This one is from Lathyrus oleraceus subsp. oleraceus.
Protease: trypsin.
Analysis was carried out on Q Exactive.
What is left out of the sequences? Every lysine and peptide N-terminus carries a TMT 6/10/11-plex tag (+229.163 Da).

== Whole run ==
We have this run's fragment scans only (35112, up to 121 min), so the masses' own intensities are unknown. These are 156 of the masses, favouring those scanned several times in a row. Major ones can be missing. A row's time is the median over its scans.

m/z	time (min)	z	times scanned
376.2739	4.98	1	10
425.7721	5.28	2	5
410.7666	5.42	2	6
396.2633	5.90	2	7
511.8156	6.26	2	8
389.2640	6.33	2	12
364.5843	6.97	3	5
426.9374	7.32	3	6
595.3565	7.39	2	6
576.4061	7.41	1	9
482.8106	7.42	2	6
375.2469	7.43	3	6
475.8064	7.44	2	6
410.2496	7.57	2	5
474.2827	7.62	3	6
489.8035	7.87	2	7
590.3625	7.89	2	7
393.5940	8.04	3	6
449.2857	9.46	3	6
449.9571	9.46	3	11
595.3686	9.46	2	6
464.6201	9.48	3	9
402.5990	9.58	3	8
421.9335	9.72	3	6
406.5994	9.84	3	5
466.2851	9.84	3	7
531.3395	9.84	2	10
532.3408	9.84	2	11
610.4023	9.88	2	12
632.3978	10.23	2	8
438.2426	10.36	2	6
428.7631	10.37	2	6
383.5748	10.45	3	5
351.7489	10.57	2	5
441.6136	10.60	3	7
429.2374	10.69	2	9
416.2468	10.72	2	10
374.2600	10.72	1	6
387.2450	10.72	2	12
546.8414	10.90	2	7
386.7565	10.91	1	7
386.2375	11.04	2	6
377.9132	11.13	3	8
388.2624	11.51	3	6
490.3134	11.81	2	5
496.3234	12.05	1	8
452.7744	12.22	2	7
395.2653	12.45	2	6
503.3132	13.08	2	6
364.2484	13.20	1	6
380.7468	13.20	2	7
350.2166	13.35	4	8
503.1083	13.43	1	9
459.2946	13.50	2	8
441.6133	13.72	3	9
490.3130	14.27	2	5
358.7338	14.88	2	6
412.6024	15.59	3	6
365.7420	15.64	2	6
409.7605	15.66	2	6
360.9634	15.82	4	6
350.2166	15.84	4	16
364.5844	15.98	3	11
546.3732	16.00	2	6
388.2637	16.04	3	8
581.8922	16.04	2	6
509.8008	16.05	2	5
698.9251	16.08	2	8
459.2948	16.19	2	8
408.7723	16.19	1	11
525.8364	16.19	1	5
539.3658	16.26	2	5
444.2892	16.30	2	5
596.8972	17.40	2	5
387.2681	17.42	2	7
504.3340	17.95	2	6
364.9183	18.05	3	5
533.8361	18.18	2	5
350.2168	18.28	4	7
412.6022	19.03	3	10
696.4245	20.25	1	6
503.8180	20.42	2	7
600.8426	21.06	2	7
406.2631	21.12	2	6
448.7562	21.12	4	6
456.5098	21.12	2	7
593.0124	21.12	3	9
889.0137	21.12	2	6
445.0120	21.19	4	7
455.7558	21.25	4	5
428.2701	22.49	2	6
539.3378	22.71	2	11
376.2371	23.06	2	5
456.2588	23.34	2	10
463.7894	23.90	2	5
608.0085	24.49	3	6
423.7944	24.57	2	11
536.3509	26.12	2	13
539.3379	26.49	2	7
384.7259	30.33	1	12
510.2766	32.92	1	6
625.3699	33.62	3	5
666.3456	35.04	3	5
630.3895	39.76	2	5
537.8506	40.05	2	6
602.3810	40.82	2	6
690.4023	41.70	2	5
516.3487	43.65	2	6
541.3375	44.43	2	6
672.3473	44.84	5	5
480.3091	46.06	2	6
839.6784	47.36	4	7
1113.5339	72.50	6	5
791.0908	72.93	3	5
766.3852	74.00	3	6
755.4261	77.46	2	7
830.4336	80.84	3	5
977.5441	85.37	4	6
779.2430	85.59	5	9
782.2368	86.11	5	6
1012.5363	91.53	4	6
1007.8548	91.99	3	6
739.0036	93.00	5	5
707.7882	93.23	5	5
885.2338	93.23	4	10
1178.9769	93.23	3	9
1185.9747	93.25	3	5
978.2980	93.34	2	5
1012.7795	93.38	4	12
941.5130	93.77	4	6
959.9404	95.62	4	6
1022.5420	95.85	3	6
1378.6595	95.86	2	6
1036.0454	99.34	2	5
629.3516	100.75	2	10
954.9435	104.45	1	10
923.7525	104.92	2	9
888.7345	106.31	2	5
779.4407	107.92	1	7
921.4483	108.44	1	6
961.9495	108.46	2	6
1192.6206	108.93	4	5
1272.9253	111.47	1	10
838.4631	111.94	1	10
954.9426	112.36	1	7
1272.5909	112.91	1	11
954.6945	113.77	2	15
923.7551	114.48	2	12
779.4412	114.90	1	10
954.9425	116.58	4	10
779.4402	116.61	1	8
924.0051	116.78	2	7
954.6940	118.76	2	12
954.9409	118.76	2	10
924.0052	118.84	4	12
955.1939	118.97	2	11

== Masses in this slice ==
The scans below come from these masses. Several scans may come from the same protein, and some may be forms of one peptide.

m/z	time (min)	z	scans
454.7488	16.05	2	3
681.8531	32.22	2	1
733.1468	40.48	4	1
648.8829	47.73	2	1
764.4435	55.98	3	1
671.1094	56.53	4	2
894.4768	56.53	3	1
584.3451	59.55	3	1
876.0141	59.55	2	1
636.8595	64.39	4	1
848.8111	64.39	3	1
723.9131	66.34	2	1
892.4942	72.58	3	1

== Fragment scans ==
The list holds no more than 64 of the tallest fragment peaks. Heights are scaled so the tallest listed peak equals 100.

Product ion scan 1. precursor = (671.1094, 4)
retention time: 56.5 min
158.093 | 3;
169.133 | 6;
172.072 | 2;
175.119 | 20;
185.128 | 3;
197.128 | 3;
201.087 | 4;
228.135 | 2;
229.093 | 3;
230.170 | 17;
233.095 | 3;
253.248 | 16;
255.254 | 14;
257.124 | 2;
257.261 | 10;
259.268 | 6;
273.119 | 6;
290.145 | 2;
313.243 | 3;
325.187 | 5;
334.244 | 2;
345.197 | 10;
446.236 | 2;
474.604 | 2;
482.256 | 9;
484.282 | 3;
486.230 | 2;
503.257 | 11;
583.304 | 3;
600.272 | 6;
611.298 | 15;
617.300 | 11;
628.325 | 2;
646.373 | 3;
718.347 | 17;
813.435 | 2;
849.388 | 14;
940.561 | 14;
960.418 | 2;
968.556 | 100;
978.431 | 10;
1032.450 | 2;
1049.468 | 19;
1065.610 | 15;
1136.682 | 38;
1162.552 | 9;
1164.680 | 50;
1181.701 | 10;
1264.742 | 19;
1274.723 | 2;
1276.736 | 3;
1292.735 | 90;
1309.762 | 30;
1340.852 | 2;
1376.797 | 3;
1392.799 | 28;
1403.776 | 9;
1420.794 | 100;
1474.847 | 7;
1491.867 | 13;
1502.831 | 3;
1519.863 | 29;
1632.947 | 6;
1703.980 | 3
Candidate peptides: {"DHEKPVQQVIAEMTNGGVDR": "secure"}
Labelled peaks:
m/z 158.093: y1-17
m/z 169.133: int. PV-28
m/z 172.072: int. NG
m/z 175.119: y1
m/z 185.128: int. IA
m/z 197.128: int. PV
m/z 201.087: int. AE
m/z 228.135: int. VQ
m/z 229.093: int. NGG
m/z 230.170: whole tag
m/z 233.095: int. MT
m/z 257.124: int. QQ
m/z 273.119: y2-17
m/z 290.145: y2
m/z 325.187: int. PVQ
m/z 345.197: b1
m/z 446.236: y4
m/z 482.256: b2
m/z 486.230: y5-17
m/z 503.257: y5
m/z 583.304: a3
m/z 600.272: y6-17
m/z 611.298: b3
m/z 617.300: y6
m/z 718.347: y7
m/z 849.388: y8
m/z 940.561: a4
m/z 960.418: y9-18
m/z 968.556: b4
m/z 978.431: y9
m/z 1032.450: y10-17
m/z 1049.468: y10
m/z 1065.610: b5
m/z 1136.682: a6
m/z 1162.552: y11
m/z 1164.680: b6
m/z 1264.742: a7
m/z 1274.723: b7-18
m/z 1292.735: b7
m/z 1392.799: a8
m/z 1403.776: b8-17
m/z 1420.794: b8
m/z 1491.867: a9
m/z 1502.831: b9-17
m/z 1519.863: b9
m/z 1632.947: b10
m/z 1703.980: b11

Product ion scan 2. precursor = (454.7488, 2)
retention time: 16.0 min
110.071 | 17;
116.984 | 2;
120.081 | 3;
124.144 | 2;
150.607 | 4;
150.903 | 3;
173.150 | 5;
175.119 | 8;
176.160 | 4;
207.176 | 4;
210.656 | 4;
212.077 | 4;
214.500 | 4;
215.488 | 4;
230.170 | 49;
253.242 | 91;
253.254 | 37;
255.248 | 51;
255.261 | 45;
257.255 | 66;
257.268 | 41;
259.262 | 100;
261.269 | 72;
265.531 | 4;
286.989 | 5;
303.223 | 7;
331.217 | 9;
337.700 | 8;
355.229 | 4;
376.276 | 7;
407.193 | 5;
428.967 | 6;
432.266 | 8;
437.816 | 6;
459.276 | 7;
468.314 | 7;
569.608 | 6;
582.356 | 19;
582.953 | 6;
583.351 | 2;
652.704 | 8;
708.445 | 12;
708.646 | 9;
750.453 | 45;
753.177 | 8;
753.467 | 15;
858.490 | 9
Candidate peptides: unidentified

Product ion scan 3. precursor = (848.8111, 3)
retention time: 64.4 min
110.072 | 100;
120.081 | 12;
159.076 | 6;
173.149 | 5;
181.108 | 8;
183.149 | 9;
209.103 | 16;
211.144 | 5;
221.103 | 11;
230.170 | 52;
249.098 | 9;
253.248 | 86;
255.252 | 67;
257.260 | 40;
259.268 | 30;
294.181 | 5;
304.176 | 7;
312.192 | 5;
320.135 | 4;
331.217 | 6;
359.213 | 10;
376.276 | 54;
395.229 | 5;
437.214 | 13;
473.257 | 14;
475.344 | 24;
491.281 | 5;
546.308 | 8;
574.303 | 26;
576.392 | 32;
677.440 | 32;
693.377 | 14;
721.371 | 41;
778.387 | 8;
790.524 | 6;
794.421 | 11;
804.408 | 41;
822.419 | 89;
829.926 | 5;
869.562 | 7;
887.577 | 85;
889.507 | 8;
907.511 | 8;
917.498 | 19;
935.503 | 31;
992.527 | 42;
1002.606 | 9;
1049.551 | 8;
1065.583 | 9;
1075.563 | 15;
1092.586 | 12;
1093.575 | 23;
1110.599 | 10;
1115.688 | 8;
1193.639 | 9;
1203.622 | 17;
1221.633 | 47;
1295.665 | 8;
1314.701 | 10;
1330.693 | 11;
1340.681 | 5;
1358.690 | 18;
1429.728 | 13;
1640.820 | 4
Candidate peptides: {"ENTFTLGTQHALDPLTTVK": "secure"}
Labelled peaks:
m/z 110.072: imm. H
m/z 120.081: imm. F
m/z 159.076: int. GT
m/z 181.108: int. HA-28
m/z 183.149: int. PL-28
m/z 209.103: int. HA
m/z 211.144: int. PL
m/z 230.170: whole tag
m/z 294.181: int. PLT-18
m/z 312.192: int. PLT
m/z 331.217: a1
m/z 359.213: b1
m/z 376.276: y1
m/z 437.214: int. HALD
m/z 473.257: b2
m/z 475.344: y2
m/z 546.308: a3
m/z 574.303: b3
m/z 576.392: y3
m/z 677.440: y4
m/z 693.377: a4
m/z 721.371: b4
m/z 790.524: y5
m/z 794.421: a5
m/z 804.408: b5-18
m/z 822.419: b5
m/z 869.562: y6-18
m/z 887.577: y6
m/z 907.511: a6
m/z 917.498: b6-18
m/z 935.503: b6
m/z 992.527: b7
m/z 1002.606: y7
m/z 1065.583: a8
m/z 1075.563: b8-18
m/z 1093.575: b8
m/z 1115.688: y8
m/z 1193.639: a9
m/z 1203.622: b9-18
m/z 1221.633: b9
m/z 1330.693: a10
m/z 1340.681: b10-18
m/z 1358.690: b10
m/z 1429.728: b11
m/z 1640.820: b13-17

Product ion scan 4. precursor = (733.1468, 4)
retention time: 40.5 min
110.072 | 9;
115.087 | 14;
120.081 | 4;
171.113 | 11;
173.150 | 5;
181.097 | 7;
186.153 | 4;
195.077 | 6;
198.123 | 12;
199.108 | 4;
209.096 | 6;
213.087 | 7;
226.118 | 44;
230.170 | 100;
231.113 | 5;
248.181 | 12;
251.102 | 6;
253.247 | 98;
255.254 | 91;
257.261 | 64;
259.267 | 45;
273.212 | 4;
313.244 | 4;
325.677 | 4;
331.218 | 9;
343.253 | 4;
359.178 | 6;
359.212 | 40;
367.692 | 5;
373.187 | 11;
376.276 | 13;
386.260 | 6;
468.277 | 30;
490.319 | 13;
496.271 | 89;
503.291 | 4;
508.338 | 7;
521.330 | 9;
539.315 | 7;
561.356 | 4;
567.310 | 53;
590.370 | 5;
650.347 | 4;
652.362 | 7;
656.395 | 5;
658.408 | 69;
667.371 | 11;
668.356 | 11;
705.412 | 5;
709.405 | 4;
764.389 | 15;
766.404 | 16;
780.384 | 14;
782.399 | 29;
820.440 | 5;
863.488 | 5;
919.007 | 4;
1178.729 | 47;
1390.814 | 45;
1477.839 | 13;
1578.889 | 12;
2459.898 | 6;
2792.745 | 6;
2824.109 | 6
Candidate peptides: not identified

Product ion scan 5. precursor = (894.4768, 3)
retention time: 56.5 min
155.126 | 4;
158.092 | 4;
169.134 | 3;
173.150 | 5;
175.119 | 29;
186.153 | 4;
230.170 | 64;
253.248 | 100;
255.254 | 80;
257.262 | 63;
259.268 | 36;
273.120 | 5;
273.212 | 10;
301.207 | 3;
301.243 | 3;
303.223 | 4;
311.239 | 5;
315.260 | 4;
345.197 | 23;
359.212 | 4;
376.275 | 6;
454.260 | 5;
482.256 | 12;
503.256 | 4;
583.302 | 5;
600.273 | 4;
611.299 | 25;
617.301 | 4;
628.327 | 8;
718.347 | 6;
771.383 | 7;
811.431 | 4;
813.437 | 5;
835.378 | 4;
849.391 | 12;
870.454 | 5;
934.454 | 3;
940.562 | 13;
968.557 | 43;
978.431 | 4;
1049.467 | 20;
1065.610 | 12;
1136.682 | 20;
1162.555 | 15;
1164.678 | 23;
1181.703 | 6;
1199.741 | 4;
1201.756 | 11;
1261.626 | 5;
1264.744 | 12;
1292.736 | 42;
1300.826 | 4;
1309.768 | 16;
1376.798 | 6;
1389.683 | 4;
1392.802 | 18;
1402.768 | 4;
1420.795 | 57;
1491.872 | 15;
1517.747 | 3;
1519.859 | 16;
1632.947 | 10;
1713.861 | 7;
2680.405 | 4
The same neutral mass as scan 1, in a different charge state and at about the same time. Recurring here: scan 1's y1, y5, y6, y7, y8, y9, y10 and y11.
Candidate peptides: {"DHEKPVQQVIAEMTNGGVDR": "favoured", "EHDKPVQQVIAEMTNGGVDR": "outside chance"}
The fragments do not clearly separate these candidates.
Labelled peaks for the leading candidate:
m/z 158.092: y1-17
m/z 175.119: y1
m/z 230.170: whole tag
m/z 273.120: y2-17
m/z 345.197: b1
m/z 454.260: a2
m/z 482.256: b2
m/z 503.256: y5
m/z 583.302: a3
m/z 600.273: y6-17
m/z 611.299: b3
m/z 617.301: y6
m/z 718.347: y7
m/z 849.391: y8
m/z 940.562: a4
m/z 968.557: b4
m/z 978.431: y9
m/z 1049.467: y10
m/z 1065.610: b5
m/z 1136.682: a6
m/z 1162.555: y11
m/z 1164.678: b6
m/z 1261.626: y12
m/z 1264.744: a7
m/z 1292.736: b7
m/z 1389.683: y13
m/z 1392.802: a8
m/z 1420.795: b8
m/z 1491.872: a9
m/z 1517.747: y14
m/z 1519.859: b9
m/z 1632.947: b10
m/z 1713.861: y16

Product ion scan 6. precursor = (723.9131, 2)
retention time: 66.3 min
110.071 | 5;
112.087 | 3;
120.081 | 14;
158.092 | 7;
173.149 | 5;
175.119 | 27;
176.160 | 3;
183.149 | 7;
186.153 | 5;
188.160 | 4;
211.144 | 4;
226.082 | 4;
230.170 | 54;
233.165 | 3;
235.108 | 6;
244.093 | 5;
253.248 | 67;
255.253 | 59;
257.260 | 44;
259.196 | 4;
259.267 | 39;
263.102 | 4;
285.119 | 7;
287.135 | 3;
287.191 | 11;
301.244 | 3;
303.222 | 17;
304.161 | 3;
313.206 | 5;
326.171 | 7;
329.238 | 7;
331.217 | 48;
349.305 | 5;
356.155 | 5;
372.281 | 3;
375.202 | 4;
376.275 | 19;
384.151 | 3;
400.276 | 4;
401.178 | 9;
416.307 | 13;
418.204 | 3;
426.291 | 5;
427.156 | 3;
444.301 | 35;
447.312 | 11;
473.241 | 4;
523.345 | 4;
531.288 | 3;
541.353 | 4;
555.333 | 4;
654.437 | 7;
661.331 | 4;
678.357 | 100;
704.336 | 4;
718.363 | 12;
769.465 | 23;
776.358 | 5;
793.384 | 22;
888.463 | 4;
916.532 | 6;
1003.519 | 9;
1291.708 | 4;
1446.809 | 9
Candidate peptides: {"TLPIN[Deamidated]FLNER": "secure"}
Labelled peaks:
m/z 112.087: imm. R-17
m/z 120.081: imm. F
m/z 158.092: y1-17
m/z 175.119: y1
m/z 183.149: int. LP-28
m/z 211.144: int. LP
m/z 226.082: int. NE-18
m/z 230.170: whole tag
m/z 235.108: int. N[Deamidated]F-28
m/z 244.093: int. NE
m/z 263.102: int. N[Deamidated]F
m/z 287.135: y2-17
m/z 303.222: a1
m/z 304.161: y2
m/z 326.171: int. PIN[Deamidated]
m/z 331.217: b1
m/z 375.202: int. FLN
m/z 401.178: y3-17
m/z 416.307: a2
m/z 418.204: y3
m/z 426.291: b2-18
m/z 444.301: b2
m/z 473.241: int. PIN[Deamidated]F
m/z 523.345: b3-18
m/z 531.288: y4
m/z 541.353: b3
m/z 654.437: b4
m/z 661.331: y5-17
m/z 678.357: y5
m/z 769.465: b5
m/z 776.358: y6-17
m/z 793.384: y6
m/z 888.463: y7-18
m/z 916.532: b6
m/z 1003.519: y8
m/z 1446.809: p

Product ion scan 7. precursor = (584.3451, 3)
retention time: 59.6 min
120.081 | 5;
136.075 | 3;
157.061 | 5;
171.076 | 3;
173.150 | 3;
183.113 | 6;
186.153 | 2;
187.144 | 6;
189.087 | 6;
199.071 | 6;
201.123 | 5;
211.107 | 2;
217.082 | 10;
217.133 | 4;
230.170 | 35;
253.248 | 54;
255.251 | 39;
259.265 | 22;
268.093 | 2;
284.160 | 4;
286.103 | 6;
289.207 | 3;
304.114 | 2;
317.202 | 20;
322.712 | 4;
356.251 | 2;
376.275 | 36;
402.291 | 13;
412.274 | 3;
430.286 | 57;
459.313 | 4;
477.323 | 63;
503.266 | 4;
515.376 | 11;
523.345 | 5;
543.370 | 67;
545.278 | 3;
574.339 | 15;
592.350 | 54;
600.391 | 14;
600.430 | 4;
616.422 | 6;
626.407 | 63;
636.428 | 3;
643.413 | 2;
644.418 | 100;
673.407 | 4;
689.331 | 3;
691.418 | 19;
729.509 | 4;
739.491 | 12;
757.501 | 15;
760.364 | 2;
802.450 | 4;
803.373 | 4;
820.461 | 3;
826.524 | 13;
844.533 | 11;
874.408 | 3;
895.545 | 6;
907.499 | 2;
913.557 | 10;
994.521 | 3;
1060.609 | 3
Candidate peptides: {"SLITISSEVDTK": "secure"}
Labelled peaks:
m/z 183.113: int. IS-18
m/z 189.087: int. SE-28
m/z 199.071: int. SE-18
m/z 201.123: int. IS
m/z 217.082: int. SE
m/z 230.170: whole tag
m/z 286.103: int. SSE-18
m/z 289.207: a1
m/z 304.114: int. SSE
m/z 317.202: b1
m/z 376.275: y1
m/z 402.291: a2
m/z 412.274: b2-18
m/z 430.286: b2
m/z 459.313: y2-18
m/z 477.323: y2
m/z 515.376: a3
m/z 543.370: b3
m/z 574.339: y3-18
m/z 592.350: y3
m/z 616.422: a4
m/z 626.407: b4-18
m/z 644.418: b4
m/z 673.407: y4-18
m/z 691.418: y4
m/z 729.509: a5
m/z 739.491: b5-18
m/z 757.501: b5
m/z 802.450: y5-18
m/z 820.461: y5
m/z 826.524: b6-18
m/z 844.533: b6
m/z 907.499: y6
m/z 913.557: b7-18
m/z 994.521: y7
m/z 1060.609: b8

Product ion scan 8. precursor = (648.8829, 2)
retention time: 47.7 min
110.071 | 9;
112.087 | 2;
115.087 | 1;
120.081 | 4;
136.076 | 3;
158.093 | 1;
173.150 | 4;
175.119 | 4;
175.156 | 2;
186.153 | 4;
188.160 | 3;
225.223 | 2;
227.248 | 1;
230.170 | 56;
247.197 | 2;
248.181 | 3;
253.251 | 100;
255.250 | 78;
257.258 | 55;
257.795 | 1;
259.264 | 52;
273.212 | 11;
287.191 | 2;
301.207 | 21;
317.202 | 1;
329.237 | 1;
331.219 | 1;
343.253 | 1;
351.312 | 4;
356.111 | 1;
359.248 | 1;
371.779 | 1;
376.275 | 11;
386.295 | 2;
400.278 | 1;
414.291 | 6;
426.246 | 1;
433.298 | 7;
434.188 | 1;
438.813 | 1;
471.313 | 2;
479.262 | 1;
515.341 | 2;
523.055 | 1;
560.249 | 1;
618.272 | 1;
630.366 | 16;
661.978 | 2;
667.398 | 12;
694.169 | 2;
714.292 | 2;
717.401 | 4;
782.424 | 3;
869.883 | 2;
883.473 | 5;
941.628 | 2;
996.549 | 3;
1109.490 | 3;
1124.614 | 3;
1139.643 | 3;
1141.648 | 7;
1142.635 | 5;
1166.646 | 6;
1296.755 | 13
Candidate peptides: {"AITDSFGK": "secure"}
Labelled peaks:
m/z 120.081: imm. F
m/z 230.170: whole tag
m/z 273.212: a1
m/z 301.207: b1
m/z 359.248: y1-17
m/z 376.275: y1
m/z 386.295: a2
m/z 414.291: b2
m/z 433.298: y2
m/z 515.341: b3
m/z 630.366: b4
m/z 667.398: y4
m/z 717.401: b5
m/z 782.424: y5
m/z 883.473: y6
m/z 996.549: y7
m/z 1296.755: p

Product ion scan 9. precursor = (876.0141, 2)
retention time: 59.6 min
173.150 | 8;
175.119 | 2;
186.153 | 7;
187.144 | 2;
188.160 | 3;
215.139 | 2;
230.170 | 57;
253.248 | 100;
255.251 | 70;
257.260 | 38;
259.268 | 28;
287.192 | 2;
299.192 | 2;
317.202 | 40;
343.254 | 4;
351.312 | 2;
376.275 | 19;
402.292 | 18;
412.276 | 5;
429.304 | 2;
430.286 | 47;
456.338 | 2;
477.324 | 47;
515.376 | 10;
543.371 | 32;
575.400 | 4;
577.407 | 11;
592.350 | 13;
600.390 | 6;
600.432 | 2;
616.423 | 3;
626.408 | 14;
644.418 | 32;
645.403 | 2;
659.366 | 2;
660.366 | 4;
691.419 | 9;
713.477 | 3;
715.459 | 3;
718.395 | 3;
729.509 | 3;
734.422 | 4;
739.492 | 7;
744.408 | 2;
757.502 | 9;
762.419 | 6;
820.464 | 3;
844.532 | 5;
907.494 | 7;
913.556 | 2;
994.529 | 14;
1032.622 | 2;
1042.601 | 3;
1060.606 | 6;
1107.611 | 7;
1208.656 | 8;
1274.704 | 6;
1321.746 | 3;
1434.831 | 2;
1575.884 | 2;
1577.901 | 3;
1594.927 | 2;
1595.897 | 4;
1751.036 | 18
Same neutral mass as scan 7, in a different charge state and at about the same time. The peaks in common include scan 7's b8, y1, y2, y3, y4, y5, y6 and y7.
Candidate peptides: {"SLITISSEVDTK": "secure"}
Labelled peaks:
m/z 187.144: int. IT-28
m/z 215.139: int. IT
m/z 230.170: whole tag
m/z 317.202: b1
m/z 376.275: y1
m/z 402.292: a2
m/z 412.276: b2-18
m/z 430.286: b2
m/z 477.324: y2
m/z 515.376: a3
m/z 543.371: b3
m/z 592.350: y3
m/z 616.423: a4
m/z 626.408: b4-18
m/z 644.418: b4
m/z 691.419: y4
m/z 729.509: a5
m/z 739.492: b5-18
m/z 757.502: b5
m/z 820.464: y5
m/z 844.532: b6
m/z 907.494: y6
m/z 913.556: b7-18
m/z 994.529: y7
m/z 1042.601: b8-18
m/z 1060.606: b8
m/z 1107.611: y8
m/z 1208.656: y9
m/z 1274.704: b10
m/z 1321.746: y10
m/z 1434.831: y11

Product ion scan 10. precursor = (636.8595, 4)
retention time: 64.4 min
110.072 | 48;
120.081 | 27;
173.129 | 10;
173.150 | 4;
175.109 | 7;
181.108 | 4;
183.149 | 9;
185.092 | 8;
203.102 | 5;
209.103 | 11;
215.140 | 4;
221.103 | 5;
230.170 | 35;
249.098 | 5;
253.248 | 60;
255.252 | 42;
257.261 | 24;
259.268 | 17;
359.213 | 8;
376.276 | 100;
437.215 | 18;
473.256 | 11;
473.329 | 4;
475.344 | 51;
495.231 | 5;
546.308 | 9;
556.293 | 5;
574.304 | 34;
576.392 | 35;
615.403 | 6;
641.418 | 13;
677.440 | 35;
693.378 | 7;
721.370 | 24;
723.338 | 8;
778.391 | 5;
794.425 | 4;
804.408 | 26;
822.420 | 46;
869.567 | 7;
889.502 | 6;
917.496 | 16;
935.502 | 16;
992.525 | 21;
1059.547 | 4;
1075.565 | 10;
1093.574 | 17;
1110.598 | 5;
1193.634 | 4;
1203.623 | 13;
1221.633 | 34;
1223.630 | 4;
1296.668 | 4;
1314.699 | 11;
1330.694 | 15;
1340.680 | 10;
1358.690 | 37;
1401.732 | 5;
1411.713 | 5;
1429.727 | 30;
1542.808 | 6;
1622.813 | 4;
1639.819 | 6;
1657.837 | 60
Same neutral mass as scan 3, in a different charge state and at about the same time. Shared peaks include scan 3's b8, b9, b10, b11, y1, y2, y3 and y4.
Candidate peptides: {"ENTFTLGTQHALDPLTTVK": "secure"}
Labelled peaks:
m/z 110.072: imm. H
m/z 120.081: imm. F
m/z 175.109: int. TT-28
m/z 181.108: int. HA-28
m/z 185.092: int. TT-18
m/z 203.102: int. TT
m/z 209.103: int. HA
m/z 215.140: int. TL
m/z 230.170: whole tag
m/z 359.213: b1
m/z 376.276: y1
m/z 437.215: int. HALD
m/z 473.256: b2
m/z 475.344: y2
m/z 546.308: a3
m/z 556.293: b3-18
m/z 574.304: b3
m/z 576.392: y3
m/z 677.440: y4
m/z 693.378: a4
m/z 721.370: b4
m/z 794.425: a5
m/z 804.408: b5-18
m/z 822.420: b5
m/z 869.567: y6-18
m/z 917.496: b6-18
m/z 935.502: b6
m/z 992.525: b7
m/z 1075.565: b8-18
m/z 1093.574: b8
m/z 1193.634: a9
m/z 1203.623: b9-18
m/z 1221.633: b9
m/z 1330.694: a10
m/z 1340.680: b10-18
m/z 1358.690: b10
m/z 1401.732: a11
m/z 1411.713: b11-18
m/z 1429.727: b11
m/z 1542.808: b12
m/z 1639.819: b13-18
m/z 1657.837: b13

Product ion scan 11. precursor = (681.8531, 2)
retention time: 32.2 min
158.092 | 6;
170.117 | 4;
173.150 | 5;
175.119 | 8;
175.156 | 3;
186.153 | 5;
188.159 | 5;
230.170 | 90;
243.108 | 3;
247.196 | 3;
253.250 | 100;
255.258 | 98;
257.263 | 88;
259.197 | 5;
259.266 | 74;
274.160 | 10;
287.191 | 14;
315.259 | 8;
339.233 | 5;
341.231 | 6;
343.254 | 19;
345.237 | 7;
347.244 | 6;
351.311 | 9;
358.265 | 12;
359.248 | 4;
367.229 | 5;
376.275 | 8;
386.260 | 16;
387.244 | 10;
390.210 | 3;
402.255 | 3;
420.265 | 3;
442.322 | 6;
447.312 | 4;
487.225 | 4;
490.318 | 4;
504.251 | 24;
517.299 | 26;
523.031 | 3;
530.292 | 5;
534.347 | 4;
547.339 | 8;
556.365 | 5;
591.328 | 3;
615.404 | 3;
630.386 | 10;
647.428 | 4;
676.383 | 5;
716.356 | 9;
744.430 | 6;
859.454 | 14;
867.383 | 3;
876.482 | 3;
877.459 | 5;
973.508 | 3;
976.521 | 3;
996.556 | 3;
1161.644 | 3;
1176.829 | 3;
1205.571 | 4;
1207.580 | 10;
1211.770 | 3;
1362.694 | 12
Candidate peptides: {"GVMLNDNQSR": "secure"}
Labelled peaks:
m/z 158.092: y1-17
m/z 175.119: y1
m/z 230.170: whole tag
m/z 259.197: a1
m/z 287.191: b1
m/z 358.265: a2
m/z 386.260: b2
m/z 390.210: y3
m/z 487.225: y4-17
m/z 504.251: y4
m/z 517.299: b3
m/z 630.386: b4
m/z 744.430: b5
m/z 859.454: b6
m/z 1362.694: p

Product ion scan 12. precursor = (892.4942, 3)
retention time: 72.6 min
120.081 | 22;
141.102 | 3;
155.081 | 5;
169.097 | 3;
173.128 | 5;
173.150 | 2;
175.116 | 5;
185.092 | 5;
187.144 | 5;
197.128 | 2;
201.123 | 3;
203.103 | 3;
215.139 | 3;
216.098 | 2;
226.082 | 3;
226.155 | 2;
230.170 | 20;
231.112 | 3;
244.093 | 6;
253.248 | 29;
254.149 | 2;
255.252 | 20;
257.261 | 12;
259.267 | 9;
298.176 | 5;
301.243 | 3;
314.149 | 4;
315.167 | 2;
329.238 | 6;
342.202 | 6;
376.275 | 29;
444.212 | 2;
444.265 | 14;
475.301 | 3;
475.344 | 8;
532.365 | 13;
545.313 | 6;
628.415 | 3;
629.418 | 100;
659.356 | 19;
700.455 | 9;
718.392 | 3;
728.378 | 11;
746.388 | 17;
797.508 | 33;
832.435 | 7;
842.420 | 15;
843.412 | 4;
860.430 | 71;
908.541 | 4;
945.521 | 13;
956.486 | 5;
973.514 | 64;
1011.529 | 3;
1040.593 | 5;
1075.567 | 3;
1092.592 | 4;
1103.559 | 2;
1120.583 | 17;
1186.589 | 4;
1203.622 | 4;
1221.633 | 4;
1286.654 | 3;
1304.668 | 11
Candidate peptides: {"VDTNSNLFTTITVNEPAPGVK": "secure"}
Labelled peaks:
m/z 120.081: imm. F
m/z 141.102: int. PA-28
m/z 155.081: int. PG
m/z 169.097: int. PA
m/z 173.128: int. TV-28
m/z 185.092: int. TT-18
m/z 187.144: int. TI-28
m/z 197.128: int. TI-18
m/z 201.123: int. TV
m/z 203.103: int. TT
m/z 215.139: int. TI
m/z 216.098: int. TN
m/z 226.082: int. NE-18
m/z 230.170: whole tag
m/z 244.093: int. NE
m/z 254.149: int. PGV
m/z 301.243: a1
m/z 315.167: int. SNL
m/z 329.238: b1
m/z 376.275: y1
m/z 444.265: b2
m/z 475.344: y2
m/z 532.365: y3
m/z 545.313: b3
m/z 629.418: y4
m/z 659.356: b4
m/z 700.455: y5
m/z 718.392: a5
m/z 728.378: b5-18
m/z 746.388: b5
m/z 797.508: y6
m/z 832.435: a6
m/z 842.420: b6-18
m/z 843.412: b6-17
m/z 860.430: b6
m/z 945.521: a7
m/z 956.486: b7-17
m/z 973.514: b7
m/z 1040.593: y8
m/z 1092.592: a8
m/z 1103.559: b8-17
m/z 1120.583: b8
m/z 1203.622: b9-18
m/z 1221.633: b9
m/z 1304.668: b10-18

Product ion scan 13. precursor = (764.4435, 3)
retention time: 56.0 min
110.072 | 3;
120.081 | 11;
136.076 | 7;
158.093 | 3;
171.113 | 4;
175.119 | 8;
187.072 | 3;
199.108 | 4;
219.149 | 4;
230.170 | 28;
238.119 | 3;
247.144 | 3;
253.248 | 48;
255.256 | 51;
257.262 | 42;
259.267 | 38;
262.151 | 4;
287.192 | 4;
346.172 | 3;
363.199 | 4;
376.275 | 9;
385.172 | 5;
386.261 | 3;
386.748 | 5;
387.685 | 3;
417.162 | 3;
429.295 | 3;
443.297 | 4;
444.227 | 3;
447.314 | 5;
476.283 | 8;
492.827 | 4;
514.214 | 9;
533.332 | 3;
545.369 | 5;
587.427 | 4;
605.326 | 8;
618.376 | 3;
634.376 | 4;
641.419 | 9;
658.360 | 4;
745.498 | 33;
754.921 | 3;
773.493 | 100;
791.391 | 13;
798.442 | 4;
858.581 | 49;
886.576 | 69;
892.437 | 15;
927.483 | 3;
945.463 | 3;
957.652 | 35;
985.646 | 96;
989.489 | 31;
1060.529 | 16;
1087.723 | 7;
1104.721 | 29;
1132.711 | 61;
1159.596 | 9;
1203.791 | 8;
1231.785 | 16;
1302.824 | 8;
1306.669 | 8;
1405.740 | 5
Candidate peptides: {"KGEIVFVAPTGEEITSR": "secure"}
Labelled peaks:
m/z 120.081: imm. F
m/z 158.093: y1-17
m/z 171.113: int. VA
m/z 175.119: y1
m/z 187.072: int. GE
m/z 199.108: int. PT
m/z 219.149: int. VF-28
m/z 230.170: whole tag
m/z 247.144: int. VF
m/z 262.151: y2
m/z 346.172: y3-17
m/z 363.199: y3
m/z 385.172: int. PTGE
m/z 387.685: y7-17(2+)
m/z 417.162: int. TGEE
m/z 476.283: y4
m/z 514.214: int. PTGEE
m/z 587.427: b1
m/z 605.326: y5
m/z 745.498: a3
m/z 773.493: b3
m/z 791.391: y7
m/z 858.581: a4
m/z 886.576: b4
m/z 892.437: y8
m/z 957.652: a5
m/z 985.646: b5
m/z 989.489: y9
m/z 1060.529: y10
m/z 1104.721: a6
m/z 1132.711: b6
m/z 1159.596: y11
m/z 1203.791: a7
m/z 1231.785: b7
m/z 1302.824: b8
m/z 1306.669: y12
m/z 1405.740: y13

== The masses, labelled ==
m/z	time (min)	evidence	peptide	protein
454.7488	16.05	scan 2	no label	-
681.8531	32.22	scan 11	GVMLNDNQSR	a variant or close relative of Alcohol dehydrogenase 1 (P12886)
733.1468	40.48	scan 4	no label	-
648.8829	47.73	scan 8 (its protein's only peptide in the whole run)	AITDSFGK	TOC34 (rests on one peptide)
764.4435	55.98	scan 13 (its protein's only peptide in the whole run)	KGEIVFVAPTGEEITSR	MBD domain-containing protein (A0A9D5A341) (rests on one peptide)
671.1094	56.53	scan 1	DHEKPVQQVIAEMTNGGVDR	a variant or close relative of Alcohol dehydrogenase 1 (P12886)
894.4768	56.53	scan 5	DHEKPVQQVIAEMTNGGVDR (uncertain)	a variant or close relative of Alcohol dehydrogenase 1 (P12886), if the peptide is right
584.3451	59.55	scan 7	SLITISSEVDTK	POR1
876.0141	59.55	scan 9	SLITISSEVDTK	POR1
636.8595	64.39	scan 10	ENTFTLGTQHALDPLTTVK	POR1
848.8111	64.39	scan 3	ENTFTLGTQHALDPLTTVK	POR1
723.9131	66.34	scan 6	TLPIN[Deamidated]FLNER	a variant or close relative of Alcohol dehydrogenase 1 (P12886)
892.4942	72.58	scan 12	VDTNSNLFTTITVNEPAPGVK	POR1

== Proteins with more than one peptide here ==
- Scans 1, 6 and 11: 3 peptides of Alcohol dehydrogenase 1 (P12886) or of its close relatives. Scan 5 may belong here too.
- Scans 3, 7, 9, 10 and 12: 3 peptides of Outer plastidial membrane protein porin (POR1, P42054). These scans cover residues 71-91, 210-228 and 249-260 of its 276 residues.